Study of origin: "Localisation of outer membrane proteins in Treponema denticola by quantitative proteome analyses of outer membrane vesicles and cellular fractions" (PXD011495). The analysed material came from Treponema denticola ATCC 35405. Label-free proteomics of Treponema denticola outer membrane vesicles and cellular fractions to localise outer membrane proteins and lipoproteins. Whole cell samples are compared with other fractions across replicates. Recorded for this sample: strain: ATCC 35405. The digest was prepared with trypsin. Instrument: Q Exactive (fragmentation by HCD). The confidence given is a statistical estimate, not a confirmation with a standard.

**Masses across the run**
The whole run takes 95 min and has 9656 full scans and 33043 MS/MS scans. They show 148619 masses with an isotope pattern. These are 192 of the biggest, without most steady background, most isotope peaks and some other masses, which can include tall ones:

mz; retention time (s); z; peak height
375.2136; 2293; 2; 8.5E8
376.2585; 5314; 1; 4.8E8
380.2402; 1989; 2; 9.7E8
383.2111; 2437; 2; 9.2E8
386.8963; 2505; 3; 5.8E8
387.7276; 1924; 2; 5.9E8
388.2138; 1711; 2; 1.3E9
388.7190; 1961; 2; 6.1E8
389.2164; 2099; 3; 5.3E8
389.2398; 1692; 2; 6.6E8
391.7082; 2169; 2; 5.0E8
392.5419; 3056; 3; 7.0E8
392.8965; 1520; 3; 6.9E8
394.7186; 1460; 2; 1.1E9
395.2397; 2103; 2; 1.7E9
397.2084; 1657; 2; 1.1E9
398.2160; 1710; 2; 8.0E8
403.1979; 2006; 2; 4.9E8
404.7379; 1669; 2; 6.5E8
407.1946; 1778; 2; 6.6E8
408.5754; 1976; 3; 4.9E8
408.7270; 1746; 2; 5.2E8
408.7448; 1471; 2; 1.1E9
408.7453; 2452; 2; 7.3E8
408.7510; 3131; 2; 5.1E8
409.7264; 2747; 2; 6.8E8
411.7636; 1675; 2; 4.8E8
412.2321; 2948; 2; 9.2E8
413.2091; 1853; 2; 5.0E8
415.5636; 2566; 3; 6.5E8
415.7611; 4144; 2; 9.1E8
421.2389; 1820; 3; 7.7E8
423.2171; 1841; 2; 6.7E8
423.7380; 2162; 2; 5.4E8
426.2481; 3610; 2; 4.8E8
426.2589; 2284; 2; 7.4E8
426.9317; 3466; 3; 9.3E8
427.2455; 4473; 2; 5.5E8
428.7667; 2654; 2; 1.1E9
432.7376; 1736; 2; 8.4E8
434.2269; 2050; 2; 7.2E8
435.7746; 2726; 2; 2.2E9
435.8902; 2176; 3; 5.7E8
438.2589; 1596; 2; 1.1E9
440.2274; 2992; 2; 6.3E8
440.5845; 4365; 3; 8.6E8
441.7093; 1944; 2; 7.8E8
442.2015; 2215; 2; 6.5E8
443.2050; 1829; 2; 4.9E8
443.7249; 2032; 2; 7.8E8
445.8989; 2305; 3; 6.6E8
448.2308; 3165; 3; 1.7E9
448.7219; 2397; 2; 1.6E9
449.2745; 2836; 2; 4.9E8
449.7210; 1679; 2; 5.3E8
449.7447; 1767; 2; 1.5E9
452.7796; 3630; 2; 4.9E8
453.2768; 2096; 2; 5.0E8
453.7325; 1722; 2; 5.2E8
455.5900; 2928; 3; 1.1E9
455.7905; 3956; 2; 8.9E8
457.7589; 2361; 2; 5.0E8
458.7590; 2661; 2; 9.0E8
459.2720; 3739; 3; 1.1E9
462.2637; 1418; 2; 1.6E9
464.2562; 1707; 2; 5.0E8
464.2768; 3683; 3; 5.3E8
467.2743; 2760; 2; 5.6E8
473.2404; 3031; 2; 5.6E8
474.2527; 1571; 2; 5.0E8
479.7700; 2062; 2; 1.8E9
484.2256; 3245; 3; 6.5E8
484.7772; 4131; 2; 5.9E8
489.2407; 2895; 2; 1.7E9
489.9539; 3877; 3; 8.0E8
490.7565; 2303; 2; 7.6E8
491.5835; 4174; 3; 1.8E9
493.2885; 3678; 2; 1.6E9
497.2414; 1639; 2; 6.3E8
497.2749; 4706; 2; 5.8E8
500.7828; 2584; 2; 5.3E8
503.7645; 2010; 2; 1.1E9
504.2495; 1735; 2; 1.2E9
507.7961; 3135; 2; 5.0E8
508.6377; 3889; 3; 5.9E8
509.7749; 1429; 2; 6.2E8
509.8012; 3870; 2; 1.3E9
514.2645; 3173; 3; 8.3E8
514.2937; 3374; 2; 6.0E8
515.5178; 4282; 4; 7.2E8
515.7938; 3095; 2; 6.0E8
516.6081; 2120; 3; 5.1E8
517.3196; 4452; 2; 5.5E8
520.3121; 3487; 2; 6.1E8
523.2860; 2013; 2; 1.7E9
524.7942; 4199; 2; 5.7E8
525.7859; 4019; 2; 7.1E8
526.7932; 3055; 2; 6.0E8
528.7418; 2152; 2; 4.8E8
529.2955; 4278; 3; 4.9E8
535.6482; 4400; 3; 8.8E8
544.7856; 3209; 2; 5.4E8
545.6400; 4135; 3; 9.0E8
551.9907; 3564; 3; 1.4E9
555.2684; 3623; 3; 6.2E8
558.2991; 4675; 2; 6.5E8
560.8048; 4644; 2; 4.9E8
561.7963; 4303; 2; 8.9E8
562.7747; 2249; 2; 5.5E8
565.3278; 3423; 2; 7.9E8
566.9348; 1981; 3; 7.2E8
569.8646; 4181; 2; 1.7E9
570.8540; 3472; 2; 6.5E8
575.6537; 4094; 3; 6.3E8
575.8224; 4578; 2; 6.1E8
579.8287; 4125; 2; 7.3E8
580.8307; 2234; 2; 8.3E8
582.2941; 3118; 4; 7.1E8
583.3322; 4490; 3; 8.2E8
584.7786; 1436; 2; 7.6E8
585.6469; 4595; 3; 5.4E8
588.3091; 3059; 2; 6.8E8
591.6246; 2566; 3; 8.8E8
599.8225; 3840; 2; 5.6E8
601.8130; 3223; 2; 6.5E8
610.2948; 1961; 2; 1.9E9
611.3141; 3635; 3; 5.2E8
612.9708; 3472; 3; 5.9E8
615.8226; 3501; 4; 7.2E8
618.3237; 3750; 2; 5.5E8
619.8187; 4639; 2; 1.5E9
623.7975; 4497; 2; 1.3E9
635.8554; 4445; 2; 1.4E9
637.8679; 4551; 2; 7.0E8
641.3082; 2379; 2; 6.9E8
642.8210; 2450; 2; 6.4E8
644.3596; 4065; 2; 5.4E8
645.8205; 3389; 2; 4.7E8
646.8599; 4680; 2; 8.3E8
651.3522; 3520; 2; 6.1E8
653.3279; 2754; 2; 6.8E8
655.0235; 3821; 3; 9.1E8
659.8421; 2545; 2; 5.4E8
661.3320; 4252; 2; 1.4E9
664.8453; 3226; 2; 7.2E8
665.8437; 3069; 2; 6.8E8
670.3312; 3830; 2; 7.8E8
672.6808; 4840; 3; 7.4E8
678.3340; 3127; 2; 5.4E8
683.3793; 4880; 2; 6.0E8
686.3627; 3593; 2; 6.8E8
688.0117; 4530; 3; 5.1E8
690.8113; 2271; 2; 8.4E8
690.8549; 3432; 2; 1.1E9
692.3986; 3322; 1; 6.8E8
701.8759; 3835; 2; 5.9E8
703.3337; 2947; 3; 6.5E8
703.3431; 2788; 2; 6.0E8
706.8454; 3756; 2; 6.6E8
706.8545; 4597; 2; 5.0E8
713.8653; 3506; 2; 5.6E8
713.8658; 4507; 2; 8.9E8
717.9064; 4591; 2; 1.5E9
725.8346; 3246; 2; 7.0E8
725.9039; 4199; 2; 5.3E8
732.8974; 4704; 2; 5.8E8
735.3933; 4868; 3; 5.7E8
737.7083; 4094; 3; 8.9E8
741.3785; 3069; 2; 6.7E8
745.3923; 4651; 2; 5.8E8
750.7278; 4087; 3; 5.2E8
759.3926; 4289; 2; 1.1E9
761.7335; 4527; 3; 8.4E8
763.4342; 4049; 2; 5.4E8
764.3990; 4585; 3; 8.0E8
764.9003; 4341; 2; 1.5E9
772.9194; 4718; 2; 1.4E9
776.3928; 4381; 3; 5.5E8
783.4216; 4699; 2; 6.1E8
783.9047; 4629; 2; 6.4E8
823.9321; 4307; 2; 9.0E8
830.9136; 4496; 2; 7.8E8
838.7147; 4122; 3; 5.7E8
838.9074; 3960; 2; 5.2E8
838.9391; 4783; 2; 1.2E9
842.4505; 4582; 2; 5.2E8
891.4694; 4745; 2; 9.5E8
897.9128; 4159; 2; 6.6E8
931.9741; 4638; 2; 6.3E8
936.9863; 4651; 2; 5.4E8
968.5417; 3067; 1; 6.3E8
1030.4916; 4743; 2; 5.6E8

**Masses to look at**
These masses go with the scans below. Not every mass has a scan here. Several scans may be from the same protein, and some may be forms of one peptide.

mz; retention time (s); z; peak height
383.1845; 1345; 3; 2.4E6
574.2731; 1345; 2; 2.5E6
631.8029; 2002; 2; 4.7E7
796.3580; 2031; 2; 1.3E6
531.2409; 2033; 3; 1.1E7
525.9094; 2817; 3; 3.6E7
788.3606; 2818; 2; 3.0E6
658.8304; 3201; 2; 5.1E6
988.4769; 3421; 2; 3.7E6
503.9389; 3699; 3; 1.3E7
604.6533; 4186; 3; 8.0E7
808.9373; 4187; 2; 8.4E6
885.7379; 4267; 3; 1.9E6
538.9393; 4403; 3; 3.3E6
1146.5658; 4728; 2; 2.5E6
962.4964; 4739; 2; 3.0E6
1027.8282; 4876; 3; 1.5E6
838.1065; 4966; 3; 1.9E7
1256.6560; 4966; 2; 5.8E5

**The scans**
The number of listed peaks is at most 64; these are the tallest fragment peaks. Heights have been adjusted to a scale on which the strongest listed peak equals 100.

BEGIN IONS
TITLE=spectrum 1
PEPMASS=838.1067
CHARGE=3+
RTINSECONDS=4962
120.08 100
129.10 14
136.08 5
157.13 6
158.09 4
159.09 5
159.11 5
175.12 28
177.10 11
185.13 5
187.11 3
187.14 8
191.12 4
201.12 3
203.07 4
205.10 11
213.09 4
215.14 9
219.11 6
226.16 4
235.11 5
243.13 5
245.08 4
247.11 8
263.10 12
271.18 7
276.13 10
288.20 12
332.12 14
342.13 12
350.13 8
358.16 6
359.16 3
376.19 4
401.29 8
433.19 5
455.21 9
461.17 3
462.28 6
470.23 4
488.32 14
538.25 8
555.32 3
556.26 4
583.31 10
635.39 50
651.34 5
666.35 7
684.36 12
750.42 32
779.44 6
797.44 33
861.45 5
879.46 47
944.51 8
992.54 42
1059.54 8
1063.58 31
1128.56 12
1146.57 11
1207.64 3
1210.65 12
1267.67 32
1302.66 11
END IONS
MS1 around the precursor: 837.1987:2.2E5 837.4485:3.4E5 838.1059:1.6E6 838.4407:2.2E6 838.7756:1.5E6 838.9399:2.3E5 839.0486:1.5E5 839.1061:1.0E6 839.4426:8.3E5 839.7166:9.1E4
First choice: KPDEITIFDSVGFALEDFSILR
Estimated confidence: 0.99
Protein: Ornithine cyclodeaminase (arcB, Q73J22)
Fragment assignments: {"120.08": "imm(F)", "157.13": "internal AL-CO", "158.09": "y1-NH3", "159.11": "internal SV-CO", "175.12": "y1", "177.10": "internal GF-CO", "185.13": "internal AL", "187.11": "internal SV", "187.14": "internal IT-CO", "191.12": "internal FA-CO", "201.12": "internal SI", "203.07": "internal DS", "205.10": "internal GF", "213.09": "internal PD", "215.14": "internal IT", "219.11": "internal FA", "226.16": "b2", "235.11": "internal FS", "243.13": "internal EI", "245.08": "internal DE", "263.10": "internal FD", "271.18": "y2-NH3", "276.13": "internal GFA", "288.20": "y2", "332.12": "internal FDS-H2O", "342.13": "internal PDE", "350.13": "internal FDS", "358.16": "internal DEI", "359.16": "internal DSVG", "376.19": "internal IFD", "401.29": "y3", "455.21": "internal PDEI", "470.23": "b4", "488.32": "y4", "555.32": "a5", "583.31": "b5", "635.39": "y5", "666.35": "b6-H2O", "684.36": "b6", "750.42": "y6", "779.44": "b7-H2O", "797.44": "b7", "861.45": "y7-H2O", "879.46": "y7", "944.51": "b8", "992.54": "y8", "1059.54": "b9", "1063.58": "y9", "1128.56": "b10-H2O", "1146.57": "b10", "1210.65": "y10", "1267.67": "y11", "1302.66": "b12"}

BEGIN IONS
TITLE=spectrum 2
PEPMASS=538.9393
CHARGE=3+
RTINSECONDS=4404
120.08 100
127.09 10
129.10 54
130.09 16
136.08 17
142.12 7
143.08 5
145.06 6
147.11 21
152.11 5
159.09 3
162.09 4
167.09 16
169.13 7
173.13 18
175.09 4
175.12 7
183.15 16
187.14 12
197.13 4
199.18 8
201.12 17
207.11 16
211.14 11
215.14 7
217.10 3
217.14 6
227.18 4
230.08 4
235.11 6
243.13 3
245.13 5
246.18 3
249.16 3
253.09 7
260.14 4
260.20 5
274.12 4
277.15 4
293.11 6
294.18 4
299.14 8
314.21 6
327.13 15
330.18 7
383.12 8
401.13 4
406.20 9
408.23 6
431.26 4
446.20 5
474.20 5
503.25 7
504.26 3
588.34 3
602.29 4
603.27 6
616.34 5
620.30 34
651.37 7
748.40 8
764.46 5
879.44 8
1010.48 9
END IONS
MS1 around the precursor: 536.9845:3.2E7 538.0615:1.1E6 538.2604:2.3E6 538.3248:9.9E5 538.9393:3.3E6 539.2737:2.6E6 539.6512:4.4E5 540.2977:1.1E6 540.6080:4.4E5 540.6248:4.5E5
First choice: GSFSLIMMKPDNFK
Estimated confidence: 0.99
Protein: diguanylate cyclase (TDE_2726, Q73J50)
Fragment assignments: {"120.08": "imm(F)", "129.10": "y1-H2O", "130.09": "y1-NH3", "145.06": "b2", "147.11": "y1", "274.12": "b3-H2O", "277.15": "y2-NH3", "294.18": "y2", "314.21": "internal SLI", "327.13": "internal PDN", "408.23": "y3", "474.20": "internal PDNF", "602.29": "y5-H2O", "603.27": "y5-NH3", "620.30": "y5", "748.40": "y6", "879.44": "y7", "1010.48": "y8"}

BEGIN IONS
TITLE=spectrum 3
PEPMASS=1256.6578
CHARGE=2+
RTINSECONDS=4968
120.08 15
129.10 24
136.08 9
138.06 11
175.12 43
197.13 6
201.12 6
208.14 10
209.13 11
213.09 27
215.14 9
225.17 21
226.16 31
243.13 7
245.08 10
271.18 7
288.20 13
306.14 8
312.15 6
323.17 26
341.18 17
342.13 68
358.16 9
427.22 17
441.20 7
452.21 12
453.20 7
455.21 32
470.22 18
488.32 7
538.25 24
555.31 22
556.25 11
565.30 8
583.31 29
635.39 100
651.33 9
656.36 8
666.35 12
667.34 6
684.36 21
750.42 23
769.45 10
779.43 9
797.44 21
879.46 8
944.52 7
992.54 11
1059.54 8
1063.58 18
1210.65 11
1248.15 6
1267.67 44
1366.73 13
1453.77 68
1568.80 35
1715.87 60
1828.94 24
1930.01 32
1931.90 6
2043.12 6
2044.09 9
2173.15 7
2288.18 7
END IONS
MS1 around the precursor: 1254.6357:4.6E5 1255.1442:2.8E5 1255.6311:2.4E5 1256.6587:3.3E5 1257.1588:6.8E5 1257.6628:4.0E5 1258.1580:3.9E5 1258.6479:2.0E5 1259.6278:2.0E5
The same neutral mass as scan 1, in a different charge state and at about the same time. The peaks in common include that scan's y4, y5, y6, y7, y8, y9, y10 and y11.
First choice: KPDEITIFDSVGFALEDFSILR
Estimated confidence: 0.99
Protein: Ornithine cyclodeaminase (arcB, Q73J22)
Fragment assignments: {"120.08": "imm(F)", "175.12": "y1", "197.13": "internal IT-H2O", "201.12": "internal SI", "208.14": "b2-H2O", "209.13": "b2-NH3", "213.09": "internal PD", "215.14": "internal IT", "226.16": "b2", "243.13": "internal EI", "245.08": "internal DE", "271.18": "y2-NH3", "288.20": "y2", "323.17": "b3-H2O", "341.18": "b3", "342.13": "internal PDE", "358.16": "internal DEI", "452.21": "b4-H2O", "453.20": "b4-NH3", "455.21": "internal PDEI", "470.22": "b4", "488.32": "y4", "555.31": "a5", "565.30": "b5-H2O", "583.31": "b5", "635.39": "y5", "656.36": "a6", "666.35": "b6-H2O", "684.36": "b6", "750.42": "y6", "769.45": "a7", "779.43": "b7-H2O", "797.44": "b7", "879.46": "y7", "944.52": "b8", "992.54": "y8", "1059.54": "b9", "1063.58": "y9", "1210.65": "y10", "1248.15": "precursor-NH3^2", "1267.67": "y11", "1366.73": "y12", "1453.77": "y13", "1568.80": "y14", "1715.87": "y15", "1828.94": "y16", "1930.01": "y17"}

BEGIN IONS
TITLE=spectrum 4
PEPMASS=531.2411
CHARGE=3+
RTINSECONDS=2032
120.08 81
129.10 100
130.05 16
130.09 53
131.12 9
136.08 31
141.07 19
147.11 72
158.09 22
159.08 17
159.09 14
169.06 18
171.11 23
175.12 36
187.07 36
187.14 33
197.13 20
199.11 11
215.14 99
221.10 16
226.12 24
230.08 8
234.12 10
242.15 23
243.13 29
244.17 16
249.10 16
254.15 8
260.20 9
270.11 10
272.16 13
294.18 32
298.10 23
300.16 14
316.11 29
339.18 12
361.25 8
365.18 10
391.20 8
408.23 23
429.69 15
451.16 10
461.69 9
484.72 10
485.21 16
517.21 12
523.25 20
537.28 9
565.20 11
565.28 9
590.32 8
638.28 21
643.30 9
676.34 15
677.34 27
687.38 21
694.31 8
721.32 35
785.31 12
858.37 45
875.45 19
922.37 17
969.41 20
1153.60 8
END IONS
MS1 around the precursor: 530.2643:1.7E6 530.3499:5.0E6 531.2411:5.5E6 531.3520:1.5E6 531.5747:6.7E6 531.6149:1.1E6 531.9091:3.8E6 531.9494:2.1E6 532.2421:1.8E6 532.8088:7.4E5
First choice: IEGEIQHM(ox)DDNFK
Estimated confidence: 0.99
Protein: Ornithine cyclodeaminase (arcB, Q73J22)
Fragment assignments: {"120.08": "imm(F)", "129.10": "y1-H2O", "130.09": "y1-NH3", "147.11": "y1", "215.14": "a2", "243.13": "b2", "272.16": "a3", "294.18": "y2", "298.10": "internal EGE-H2O", "300.16": "b3", "316.11": "internal EGE", "391.20": "y3-NH3", "408.23": "y3", "429.69": "y7-CH4SO^2", "461.69": "y7^2", "517.21": "y8-NH3^2", "523.25": "y4", "638.28": "y5", "721.32": "y6-CH4SO", "785.31": "y6", "858.37": "y7-CH4SO", "922.37": "y7"}

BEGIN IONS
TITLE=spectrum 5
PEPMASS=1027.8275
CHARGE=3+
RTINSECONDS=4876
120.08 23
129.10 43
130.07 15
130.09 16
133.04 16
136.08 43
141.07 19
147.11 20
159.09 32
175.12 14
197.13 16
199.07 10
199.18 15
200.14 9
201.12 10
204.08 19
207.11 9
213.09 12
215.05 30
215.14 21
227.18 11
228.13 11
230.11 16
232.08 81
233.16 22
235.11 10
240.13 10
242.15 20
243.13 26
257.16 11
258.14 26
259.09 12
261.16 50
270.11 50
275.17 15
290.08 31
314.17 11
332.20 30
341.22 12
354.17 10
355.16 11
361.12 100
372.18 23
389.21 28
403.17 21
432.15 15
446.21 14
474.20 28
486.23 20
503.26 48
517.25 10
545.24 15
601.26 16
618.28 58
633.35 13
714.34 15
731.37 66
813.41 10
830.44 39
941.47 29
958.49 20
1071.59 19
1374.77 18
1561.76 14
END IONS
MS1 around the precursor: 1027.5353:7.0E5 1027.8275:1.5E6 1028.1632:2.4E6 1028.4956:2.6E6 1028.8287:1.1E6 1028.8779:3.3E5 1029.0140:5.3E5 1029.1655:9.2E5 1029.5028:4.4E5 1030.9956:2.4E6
First choice: AC(cam)EIAYTQC(cam)DKWLEELLQVLDNNQK
Estimated confidence: 0.99
Protein: cysteine-S-conjugate beta-lyase (TDE_2410, Q73JK8)
Fragment assignments: {"129.10": "y1-H2O", "130.09": "y1-NH3", "133.04": "imm(C(cam))", "136.08": "imm(Y)", "147.11": "y1", "159.09": "imm(W)", "199.18": "internal LL-CO", "200.14": "internal QV-CO", "204.08": "a2", "207.11": "internal AY-CO", "215.14": "internal EI-CO", "227.18": "internal LL", "228.13": "internal QV", "230.11": "internal TQ", "232.08": "b2", "235.11": "internal AY", "242.15": "internal LQ", "243.13": "internal EI", "257.16": "y2-H2O", "258.14": "y2-NH3", "259.09": "internal EE", "275.17": "y2", "290.08": "internal C(cam)E", "314.17": "internal EIA", "341.22": "internal LQV", "361.12": "b3", "389.21": "y3", "403.17": "internal C(cam)EI", "446.21": "a4", "474.20": "b4", "486.23": "y4-NH3", "503.26": "y4", "517.25": "a5", "545.24": "b5", "601.26": "y5-NH3", "618.28": "y5", "714.34": "y6-NH3", "731.37": "y6", "813.41": "y7-NH3", "830.44": "y7", "941.47": "y8-NH3", "958.49": "y8", "1071.59": "y9"}

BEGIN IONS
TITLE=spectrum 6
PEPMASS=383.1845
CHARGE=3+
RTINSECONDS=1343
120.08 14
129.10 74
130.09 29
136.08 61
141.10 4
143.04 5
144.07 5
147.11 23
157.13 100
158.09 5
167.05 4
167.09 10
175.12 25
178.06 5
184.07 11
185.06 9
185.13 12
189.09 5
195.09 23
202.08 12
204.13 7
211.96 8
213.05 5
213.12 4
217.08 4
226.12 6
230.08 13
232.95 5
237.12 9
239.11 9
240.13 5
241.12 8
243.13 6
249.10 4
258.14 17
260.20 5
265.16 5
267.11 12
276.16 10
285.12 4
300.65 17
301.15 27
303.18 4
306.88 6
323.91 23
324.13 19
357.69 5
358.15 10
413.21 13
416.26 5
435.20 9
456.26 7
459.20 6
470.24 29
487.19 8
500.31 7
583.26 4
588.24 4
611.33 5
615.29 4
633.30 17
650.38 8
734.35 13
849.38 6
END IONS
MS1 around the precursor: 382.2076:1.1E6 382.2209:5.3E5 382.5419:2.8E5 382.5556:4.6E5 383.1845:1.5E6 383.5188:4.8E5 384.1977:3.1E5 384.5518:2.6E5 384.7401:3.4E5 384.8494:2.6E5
First choice: AINDTYGHEK
Estimated confidence: 0.99
Protein: diguanylate cyclase (TDE_2726, Q73J50)
Fragment assignments: {"129.10": "y1-H2O", "130.09": "y1-NH3", "136.08": "imm(Y)", "147.11": "y1", "157.13": "a2", "185.13": "b2", "258.14": "y2-H2O", "276.16": "y2", "324.13": "internal GHE", "358.15": "internal YGH", "413.21": "y3", "459.20": "internal TYGH", "470.24": "y4", "487.19": "internal YGHE", "615.29": "y5-H2O", "633.30": "y5", "734.35": "y6", "849.38": "y7"}

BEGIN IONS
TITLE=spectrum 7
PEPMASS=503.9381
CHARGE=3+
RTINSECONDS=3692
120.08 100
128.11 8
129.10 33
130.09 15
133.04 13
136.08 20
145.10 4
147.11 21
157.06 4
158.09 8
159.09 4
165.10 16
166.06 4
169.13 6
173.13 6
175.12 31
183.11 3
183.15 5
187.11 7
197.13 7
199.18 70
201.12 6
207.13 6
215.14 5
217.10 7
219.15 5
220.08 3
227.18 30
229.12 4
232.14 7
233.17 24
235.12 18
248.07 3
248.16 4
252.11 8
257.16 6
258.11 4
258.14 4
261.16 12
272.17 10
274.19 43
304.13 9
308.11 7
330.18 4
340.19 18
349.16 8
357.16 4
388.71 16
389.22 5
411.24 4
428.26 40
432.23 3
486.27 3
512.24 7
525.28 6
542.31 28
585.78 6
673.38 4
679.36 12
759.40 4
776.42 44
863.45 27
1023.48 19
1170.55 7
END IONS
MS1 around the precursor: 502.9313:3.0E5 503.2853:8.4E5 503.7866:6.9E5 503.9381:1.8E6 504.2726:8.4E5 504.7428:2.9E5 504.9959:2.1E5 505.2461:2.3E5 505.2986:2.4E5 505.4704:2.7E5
First choice: LLIFC(cam)SPHNPVGR
Estimated confidence: 0.99
Protein: cysteine-S-conjugate beta-lyase (TDE_2410, Q73JK8)
Fragment assignments: {"120.08": "imm(F)", "133.04": "imm(C(cam))", "158.09": "y1-NH3", "169.13": "internal PV-CO", "175.12": "y1", "197.13": "internal PV", "199.18": "a2", "207.13": "internal PH-CO", "220.08": "internal C(cam)S-CO", "227.18": "b2", "232.14": "y2", "233.17": "internal IF-CO", "235.12": "internal PH", "248.07": "internal C(cam)S", "252.11": "internal HN", "261.16": "internal IF", "308.11": "internal FC(cam)", "340.19": "y6^2", "349.16": "internal PHN", "388.71": "y7^2", "411.24": "y4-NH3", "428.26": "y4", "432.23": "y8^2", "512.24": "y9^2", "525.28": "y5-NH3", "542.31": "y5", "585.78": "y10^2", "679.36": "y6", "759.40": "y7-NH3", "776.42": "y7", "863.45": "y8", "1023.48": "y9", "1170.55": "y10"}

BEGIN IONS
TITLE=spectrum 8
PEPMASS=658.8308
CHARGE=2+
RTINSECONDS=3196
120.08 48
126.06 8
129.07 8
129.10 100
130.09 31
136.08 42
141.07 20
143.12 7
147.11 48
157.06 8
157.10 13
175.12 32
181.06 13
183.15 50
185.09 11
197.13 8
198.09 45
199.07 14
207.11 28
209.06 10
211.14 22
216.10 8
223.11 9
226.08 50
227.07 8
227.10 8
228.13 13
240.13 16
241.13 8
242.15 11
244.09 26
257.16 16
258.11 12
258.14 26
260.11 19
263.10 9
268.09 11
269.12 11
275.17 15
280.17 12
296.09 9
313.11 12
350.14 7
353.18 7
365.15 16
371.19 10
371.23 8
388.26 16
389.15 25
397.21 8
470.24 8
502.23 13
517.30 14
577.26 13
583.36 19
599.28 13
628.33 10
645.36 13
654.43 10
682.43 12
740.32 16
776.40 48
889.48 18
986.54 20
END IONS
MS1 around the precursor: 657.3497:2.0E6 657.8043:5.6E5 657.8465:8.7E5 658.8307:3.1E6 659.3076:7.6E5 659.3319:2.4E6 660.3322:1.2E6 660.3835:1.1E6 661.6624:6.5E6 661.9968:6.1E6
First choice: ENSPIMQELQK
Estimated confidence: 0.99
Protein: diguanylate cyclase (TDE_2726, Q73J50)
Fragment assignments: {"129.10": "y1-H2O", "130.09": "y1-NH3", "147.11": "y1", "216.10": "a2", "226.08": "b2-H2O", "227.07": "b2-NH3", "244.09": "b2", "257.16": "y2-H2O", "258.14": "y2-NH3", "275.17": "y2", "313.11": "b3-H2O", "353.18": "internal QEL-H2O", "371.19": "internal QEL", "388.26": "y3", "389.15": "internal MQE", "470.24": "internal PIMQ", "502.23": "internal IMQE", "517.30": "y4", "599.28": "internal PIMQE", "628.33": "y5-NH3", "645.36": "y5", "776.40": "y6", "889.48": "y7", "986.54": "y8"}

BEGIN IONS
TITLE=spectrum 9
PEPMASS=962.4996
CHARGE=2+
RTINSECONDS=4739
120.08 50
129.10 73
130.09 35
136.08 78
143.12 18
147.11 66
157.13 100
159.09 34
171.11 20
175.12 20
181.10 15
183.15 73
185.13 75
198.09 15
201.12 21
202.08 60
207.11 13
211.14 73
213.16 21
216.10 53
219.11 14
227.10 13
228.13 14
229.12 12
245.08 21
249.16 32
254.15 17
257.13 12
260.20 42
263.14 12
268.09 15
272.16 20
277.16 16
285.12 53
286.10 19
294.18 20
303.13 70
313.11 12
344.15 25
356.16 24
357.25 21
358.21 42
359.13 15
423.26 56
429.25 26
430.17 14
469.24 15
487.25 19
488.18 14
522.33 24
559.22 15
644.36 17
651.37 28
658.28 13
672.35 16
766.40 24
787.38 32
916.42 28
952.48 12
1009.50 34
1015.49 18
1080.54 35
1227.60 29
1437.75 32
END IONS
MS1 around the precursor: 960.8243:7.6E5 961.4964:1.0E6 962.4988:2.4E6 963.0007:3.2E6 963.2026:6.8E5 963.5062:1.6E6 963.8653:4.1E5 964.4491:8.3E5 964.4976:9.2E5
First choice: ALSNTPLFAGWDEVYLK
Estimated confidence: 0.99
Protein: diguanylate cyclase (TDE_2726, Q73J50)
Fragment assignments: {"120.08": "imm(F)", "129.10": "y1-H2O", "130.09": "y1-NH3", "136.08": "imm(Y)", "147.11": "y1", "157.13": "a2", "159.09": "imm(W)", "183.15": "internal PL-CO", "185.13": "b2", "198.09": "internal NT-H2O", "201.12": "internal LS", "202.08": "internal SN", "211.14": "internal PL", "216.10": "internal NT", "219.11": "internal FA", "229.12": "internal EV", "245.08": "internal DE", "249.16": "internal YL-CO", "254.15": "b3-H2O", "260.20": "y2", "263.14": "internal VY", "272.16": "b3", "277.16": "internal YL", "285.12": "internal SNT-H2O", "303.13": "internal SNT", "344.15": "internal DEV", "358.21": "internal PLF", "359.13": "internal GWD", "423.26": "y3", "429.25": "internal PLFA", "430.17": "internal AGWD", "469.24": "b5-H2O", "487.25": "b5", "488.18": "internal GWDE", "522.33": "y4", "651.37": "y5", "672.35": "internal PLFAGW", "766.40": "y6", "952.48": "y7", "1009.50": "y8", "1080.54": "y9", "1227.60": "y10", "1437.75": "y12"}

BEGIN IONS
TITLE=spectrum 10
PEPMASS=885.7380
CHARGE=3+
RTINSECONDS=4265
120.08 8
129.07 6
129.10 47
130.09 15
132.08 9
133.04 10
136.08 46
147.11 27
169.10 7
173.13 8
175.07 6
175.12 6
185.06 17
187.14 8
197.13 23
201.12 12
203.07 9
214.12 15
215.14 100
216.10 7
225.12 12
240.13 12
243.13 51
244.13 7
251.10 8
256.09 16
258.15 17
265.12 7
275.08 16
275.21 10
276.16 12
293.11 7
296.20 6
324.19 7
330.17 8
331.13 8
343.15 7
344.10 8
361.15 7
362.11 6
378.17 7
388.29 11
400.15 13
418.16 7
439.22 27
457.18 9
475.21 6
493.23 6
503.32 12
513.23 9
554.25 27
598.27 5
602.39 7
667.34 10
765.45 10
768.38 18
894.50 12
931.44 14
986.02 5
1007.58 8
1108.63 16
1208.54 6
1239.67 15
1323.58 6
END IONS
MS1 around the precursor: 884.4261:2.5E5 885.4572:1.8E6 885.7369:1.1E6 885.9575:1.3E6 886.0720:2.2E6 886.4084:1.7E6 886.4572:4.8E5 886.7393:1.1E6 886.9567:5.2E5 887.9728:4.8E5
First choice: ELVNC(cam)SLLC(cam)DKDNYYTIDYEK
Estimated confidence: 0.99
Protein: cysteine-S-conjugate beta-lyase (TDE_2410, Q73JK8)
Fragment assignments: {"129.10": "y1-H2O", "130.09": "y1-NH3", "133.04": "imm(C(cam))", "136.08": "imm(Y)", "147.11": "y1", "173.13": "internal SL-CO", "201.12": "internal SL", "214.12": "internal VN", "215.14": "a2", "225.12": "b2-H2O", "243.13": "b2", "258.15": "y2-H2O", "265.12": "internal YT", "275.08": "internal NC(cam)", "276.16": "y2", "293.11": "internal YE", "324.19": "b3-H2O", "330.17": "internal TID", "343.15": "internal C(cam)SL-H2O", "344.10": "internal NC(cam)S-H2O", "361.15": "internal C(cam)SL", "362.11": "internal NC(cam)S", "439.22": "y3", "493.23": "internal YTID", "554.25": "y4", "598.27": "b5-H2O", "667.34": "y5", "768.38": "y6", "931.44": "y7", "1208.54": "y9", "1323.58": "y10"}

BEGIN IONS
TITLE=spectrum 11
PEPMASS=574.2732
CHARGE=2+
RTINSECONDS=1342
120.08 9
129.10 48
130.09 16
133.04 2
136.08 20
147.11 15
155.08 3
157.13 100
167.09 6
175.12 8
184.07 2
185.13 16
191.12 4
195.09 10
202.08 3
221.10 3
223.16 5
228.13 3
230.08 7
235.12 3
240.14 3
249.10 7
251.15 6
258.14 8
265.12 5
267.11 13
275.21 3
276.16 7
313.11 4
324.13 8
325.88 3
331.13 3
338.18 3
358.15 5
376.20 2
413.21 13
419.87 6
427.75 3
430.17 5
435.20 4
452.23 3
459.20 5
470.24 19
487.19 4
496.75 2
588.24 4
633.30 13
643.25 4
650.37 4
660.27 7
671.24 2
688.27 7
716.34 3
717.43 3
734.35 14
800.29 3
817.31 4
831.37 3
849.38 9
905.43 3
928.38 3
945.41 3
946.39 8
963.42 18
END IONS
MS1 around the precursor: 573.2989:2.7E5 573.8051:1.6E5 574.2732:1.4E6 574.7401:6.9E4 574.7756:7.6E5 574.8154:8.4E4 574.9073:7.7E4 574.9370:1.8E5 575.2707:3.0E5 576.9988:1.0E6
The same neutral mass as scan 6, at another charge and at about the same time. Shared peaks include that scan's b2, y1, y2, y3, y4, y5, y6 and y7.
First choice: AINDTYGHEK
Estimated confidence: 0.99
Protein: diguanylate cyclase (TDE_2726, Q73J50)
Fragment assignments: {"129.10": "y1-H2O", "130.09": "y1-NH3", "136.08": "imm(Y)", "147.11": "y1", "157.13": "a2", "167.09": "internal GH-CO", "185.13": "b2", "195.09": "internal GH", "202.08": "internal ND-CO", "228.13": "internal IN", "230.08": "internal ND", "249.10": "internal HE-H2O", "258.14": "y2-H2O", "265.12": "internal TY", "267.11": "internal HE", "276.16": "y2", "313.11": "internal NDT-H2O", "324.13": "internal GHE", "331.13": "internal NDT", "358.15": "internal YGH", "413.21": "y3", "452.23": "y4-H2O", "459.20": "internal TYGH", "470.24": "y4", "487.19": "internal YGHE", "633.30": "y5", "716.34": "y6-H2O", "734.35": "y6", "831.37": "y7-H2O", "849.38": "y7", "945.41": "y8-H2O", "946.39": "y8-NH3", "963.42": "y8"}

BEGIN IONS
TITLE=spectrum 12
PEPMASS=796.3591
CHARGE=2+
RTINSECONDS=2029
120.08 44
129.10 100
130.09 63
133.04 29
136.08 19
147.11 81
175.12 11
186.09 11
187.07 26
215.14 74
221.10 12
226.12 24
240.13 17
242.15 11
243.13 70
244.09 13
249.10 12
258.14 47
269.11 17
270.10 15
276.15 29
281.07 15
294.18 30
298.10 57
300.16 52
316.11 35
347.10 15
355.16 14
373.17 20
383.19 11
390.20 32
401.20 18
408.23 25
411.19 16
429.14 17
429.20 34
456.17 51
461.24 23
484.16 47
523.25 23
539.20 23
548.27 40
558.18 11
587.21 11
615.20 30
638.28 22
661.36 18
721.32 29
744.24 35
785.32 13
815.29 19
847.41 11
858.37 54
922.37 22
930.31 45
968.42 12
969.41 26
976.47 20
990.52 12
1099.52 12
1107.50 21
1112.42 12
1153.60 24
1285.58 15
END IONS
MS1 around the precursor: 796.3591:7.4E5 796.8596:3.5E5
The same neutral mass as scan 4, at another charge and at about the same time. Recurring here: that scan's b3, y1, y2, y3, y4, y5, y6 and y7.
First choice: IEGEIQHM(ox)DDNFK
Estimated confidence: 0.99
Protein: Ornithine cyclodeaminase (arcB, Q73J22)
Fragment assignments: {"120.08": "imm(F)", "129.10": "y1-H2O", "130.09": "y1-NH3", "147.11": "y1", "215.14": "a2", "243.13": "b2", "294.18": "y2", "300.16": "b3", "316.11": "internal EGE", "401.20": "a4", "408.23": "y3", "411.19": "b4-H2O", "429.20": "b4", "523.25": "y4", "638.28": "y5", "721.32": "y6-CH4SO", "785.32": "y6", "858.37": "y7-CH4SO", "922.37": "y7", "1099.52": "y9-CH4SO", "1285.58": "y11-CH4SO"}

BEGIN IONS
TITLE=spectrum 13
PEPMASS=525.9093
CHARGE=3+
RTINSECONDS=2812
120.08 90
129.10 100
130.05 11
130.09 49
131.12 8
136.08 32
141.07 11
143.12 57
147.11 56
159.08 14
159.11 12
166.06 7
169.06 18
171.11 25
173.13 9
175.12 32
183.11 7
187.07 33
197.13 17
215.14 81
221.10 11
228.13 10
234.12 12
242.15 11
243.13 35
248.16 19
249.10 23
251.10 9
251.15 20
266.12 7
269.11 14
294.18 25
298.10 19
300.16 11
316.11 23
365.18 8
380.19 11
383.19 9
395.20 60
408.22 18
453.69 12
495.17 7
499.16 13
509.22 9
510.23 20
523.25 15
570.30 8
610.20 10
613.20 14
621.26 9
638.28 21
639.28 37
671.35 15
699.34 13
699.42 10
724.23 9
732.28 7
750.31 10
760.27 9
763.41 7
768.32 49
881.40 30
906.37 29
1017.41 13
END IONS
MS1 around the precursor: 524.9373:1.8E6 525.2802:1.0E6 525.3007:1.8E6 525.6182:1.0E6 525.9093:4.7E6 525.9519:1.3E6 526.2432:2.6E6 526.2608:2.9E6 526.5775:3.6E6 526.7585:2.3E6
Against scan 4, the neutral mass is about 16.00 Da lighter. Recurring here: that scan's b2, b3, y1, y2, y3, y4 and y5. Moved by the same mass, divided by the ion's charge: that scan's y7 to 906.37, y7^2 to 453.69.
First choice: IEGEIQHMDDNFK
Estimated confidence: 0.99
Protein: Ornithine cyclodeaminase (arcB, Q73J22)
Fragment assignments: {"120.08": "imm(F)", "129.10": "y1-H2O", "130.09": "y1-NH3", "147.11": "y1", "215.14": "a2", "243.13": "b2", "294.18": "y2", "298.10": "internal EGE-H2O", "300.16": "b3", "316.11": "internal EGE", "408.22": "y3", "453.69": "y7^2", "499.16": "internal HMDD", "523.25": "y4", "638.28": "y5", "906.37": "y7", "1017.41": "y8-NH3"}

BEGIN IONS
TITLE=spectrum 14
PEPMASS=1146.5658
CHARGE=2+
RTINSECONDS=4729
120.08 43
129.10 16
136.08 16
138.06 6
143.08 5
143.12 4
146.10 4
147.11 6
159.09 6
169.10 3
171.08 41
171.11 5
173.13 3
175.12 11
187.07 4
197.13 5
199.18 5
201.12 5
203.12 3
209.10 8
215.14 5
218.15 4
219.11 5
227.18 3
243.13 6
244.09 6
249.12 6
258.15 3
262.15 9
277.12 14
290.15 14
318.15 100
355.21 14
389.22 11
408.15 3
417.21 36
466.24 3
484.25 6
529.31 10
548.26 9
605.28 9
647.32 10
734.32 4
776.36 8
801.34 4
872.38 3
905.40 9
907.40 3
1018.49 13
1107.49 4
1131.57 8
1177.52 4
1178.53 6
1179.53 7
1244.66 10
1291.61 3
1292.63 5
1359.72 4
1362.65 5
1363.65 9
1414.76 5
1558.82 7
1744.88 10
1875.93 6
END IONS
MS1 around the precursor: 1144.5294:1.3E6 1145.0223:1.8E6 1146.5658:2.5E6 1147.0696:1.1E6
First choice: no reliable match

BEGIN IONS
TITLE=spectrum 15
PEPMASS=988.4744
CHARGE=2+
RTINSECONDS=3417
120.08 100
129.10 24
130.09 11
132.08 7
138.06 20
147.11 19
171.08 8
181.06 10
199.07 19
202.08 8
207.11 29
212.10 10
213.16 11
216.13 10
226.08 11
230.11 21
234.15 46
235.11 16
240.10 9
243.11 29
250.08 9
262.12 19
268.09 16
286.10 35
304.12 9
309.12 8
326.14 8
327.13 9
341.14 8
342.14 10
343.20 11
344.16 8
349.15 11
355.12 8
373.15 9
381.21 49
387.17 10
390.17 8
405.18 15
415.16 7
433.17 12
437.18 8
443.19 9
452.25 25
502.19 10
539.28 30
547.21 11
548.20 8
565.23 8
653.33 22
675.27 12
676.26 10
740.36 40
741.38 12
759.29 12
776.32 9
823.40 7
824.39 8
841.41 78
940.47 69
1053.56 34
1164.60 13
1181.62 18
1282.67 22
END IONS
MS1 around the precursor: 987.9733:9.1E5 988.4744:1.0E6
First choice: ESSFNQTQIVTSNSAFSK with an M+1 precursor
Estimated confidence: 0.99
Protein: Lipoprotein (TDE_0223, Q73R68)
Fragment assignments: {"120.08": "imm(F)", "129.10": "y1-H2O", "130.09": "y1-NH3", "147.11": "y1", "199.07": "b2-H2O", "202.08": "internal SN", "207.11": "internal SF-CO", "212.10": "internal QT-H2O", "213.16": "internal IV", "216.13": "y2-H2O", "230.11": "internal QT", "234.15": "y2", "235.11": "internal SF", "243.11": "internal NQ", "262.12": "internal FN", "286.10": "b3-H2O", "304.12": "b3", "326.14": "internal NQT-H2O", "343.20": "internal TQI", "344.16": "internal NQT", "349.15": "internal SFN", "381.21": "y3", "433.17": "b4-H2O", "452.25": "y4", "539.28": "y5", "547.21": "b5-H2O", "548.20": "b5-NH3", "565.23": "b5", "653.33": "y6", "675.27": "b6-H2O", "676.26": "b6-NH3", "740.36": "y7", "776.32": "b7-H2O", "823.40": "y8-H2O", "824.39": "y8-NH3", "841.41": "y8", "940.47": "y9", "1053.56": "y10", "1164.60": "y11-NH3", "1181.62": "y11", "1282.67": "y12"}

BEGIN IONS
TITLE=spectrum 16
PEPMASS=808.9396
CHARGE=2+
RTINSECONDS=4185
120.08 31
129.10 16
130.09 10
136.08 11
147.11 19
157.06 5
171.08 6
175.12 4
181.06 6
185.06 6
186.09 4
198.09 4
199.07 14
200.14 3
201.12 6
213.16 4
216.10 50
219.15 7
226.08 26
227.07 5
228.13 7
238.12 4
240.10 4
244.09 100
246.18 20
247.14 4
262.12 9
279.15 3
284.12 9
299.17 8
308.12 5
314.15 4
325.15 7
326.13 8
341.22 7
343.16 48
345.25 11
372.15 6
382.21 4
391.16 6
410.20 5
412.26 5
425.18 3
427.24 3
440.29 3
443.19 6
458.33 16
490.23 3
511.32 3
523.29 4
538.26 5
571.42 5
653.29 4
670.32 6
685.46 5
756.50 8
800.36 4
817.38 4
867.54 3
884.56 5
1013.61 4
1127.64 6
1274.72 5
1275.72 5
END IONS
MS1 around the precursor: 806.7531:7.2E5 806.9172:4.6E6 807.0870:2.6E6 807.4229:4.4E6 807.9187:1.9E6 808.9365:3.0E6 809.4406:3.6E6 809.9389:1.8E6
First choice: NEVFNEQANILVVK
Estimated confidence: 0.99
Protein: Lipoprotein (TDE_0223, Q73R68)
Fragment assignments: {"120.08": "imm(F)", "129.10": "y1-H2O", "130.09": "y1-NH3", "147.11": "y1", "186.09": "internal AN", "200.14": "internal NI-CO", "213.16": "internal LV", "216.10": "a2", "219.15": "internal VF-CO", "226.08": "b2-H2O", "227.07": "b2-NH3", "228.13": "internal NI", "244.09": "b2", "246.18": "y2", "247.14": "internal VF", "262.12": "internal FN", "299.17": "internal ANI", "314.15": "internal QAN", "325.15": "b3-H2O", "326.13": "b3-NH3", "341.22": "internal NIL", "343.16": "b3", "345.25": "y3", "372.15": "internal NEQ", "391.16": "internal FNE", "412.26": "internal ANIL", "440.29": "internal NILV", "443.19": "internal NEQA", "458.33": "y4", "490.23": "b4", "571.42": "y5", "685.46": "y6", "756.50": "y7", "867.54": "y8-NH3", "884.56": "y8", "1013.61": "y9", "1127.64": "y10", "1274.72": "y11", "1275.72": "y11 isotope"}

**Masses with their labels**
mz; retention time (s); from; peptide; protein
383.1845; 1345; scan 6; AINDTYGHEK; diguanylate cyclase (Q73J50)
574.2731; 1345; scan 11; AINDTYGHEK; diguanylate cyclase (Q73J50)
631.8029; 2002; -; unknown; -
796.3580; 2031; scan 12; IEGEIQHM(ox)DDNFK; arcB
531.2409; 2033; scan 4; IEGEIQHM(ox)DDNFK; arcB
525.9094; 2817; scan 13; IEGEIQHMDDNFK; arcB
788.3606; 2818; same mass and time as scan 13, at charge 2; IEGEIQHMDDNFK; arcB
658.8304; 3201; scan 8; ENSPIMQELQK; diguanylate cyclase (Q73J50)
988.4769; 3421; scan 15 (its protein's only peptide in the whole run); ESSFNQTQIVTSNSAFSK with an M+1 precursor; Lipoprotein (Q73R68) (rests on one peptide)
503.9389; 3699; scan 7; LLIFC(cam)SPHNPVGR; cysteine-S-conjugate beta-lyase (Q73JK8)
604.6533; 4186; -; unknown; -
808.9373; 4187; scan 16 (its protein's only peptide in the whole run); NEVFNEQANILVVK; Lipoprotein (Q73R68) (rests on one peptide)
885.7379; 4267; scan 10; ELVNC(cam)SLLC(cam)DKDNYYTIDYEK; cysteine-S-conjugate beta-lyase (Q73JK8)
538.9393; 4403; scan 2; GSFSLIMMKPDNFK; diguanylate cyclase (Q73J50)
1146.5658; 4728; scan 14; unknown; -
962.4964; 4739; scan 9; ALSNTPLFAGWDEVYLK; diguanylate cyclase (Q73J50)
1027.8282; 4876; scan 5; AC(cam)EIAYTQC(cam)DKWLEELLQVLDNNQK; cysteine-S-conjugate beta-lyase (Q73JK8)
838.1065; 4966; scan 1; KPDEITIFDSVGFALEDFSILR; arcB
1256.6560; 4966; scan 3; KPDEITIFDSVGFALEDFSILR; arcB

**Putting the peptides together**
- Scans 1, 3, 4, 12 and 13: 2 peptides of Ornithine cyclodeaminase (arcB, Q73J22). These scans cover residues 257-269 and 286-307 of its 339 residues.
- Scans 2, 6, 8, 9 and 11: 4 peptides of diguanylate cyclase (TDE_2726, Q73J50). These scans cover residues 10-26, 149-159 and 185-208 of its 322 residues.
- Scans 5, 7 and 10: 3 peptides of cysteine-S-conjugate beta-lyase (TDE_2410, Q73JK8). These scans cover residues 142-162, 174-186 and 287-311 of its 404 residues.
- Scans 15 and 16: 2 peptides of Lipoprotein (TDE_0223, Q73R68). These scans cover residues 31-48 and 194-207 of its 219 residues.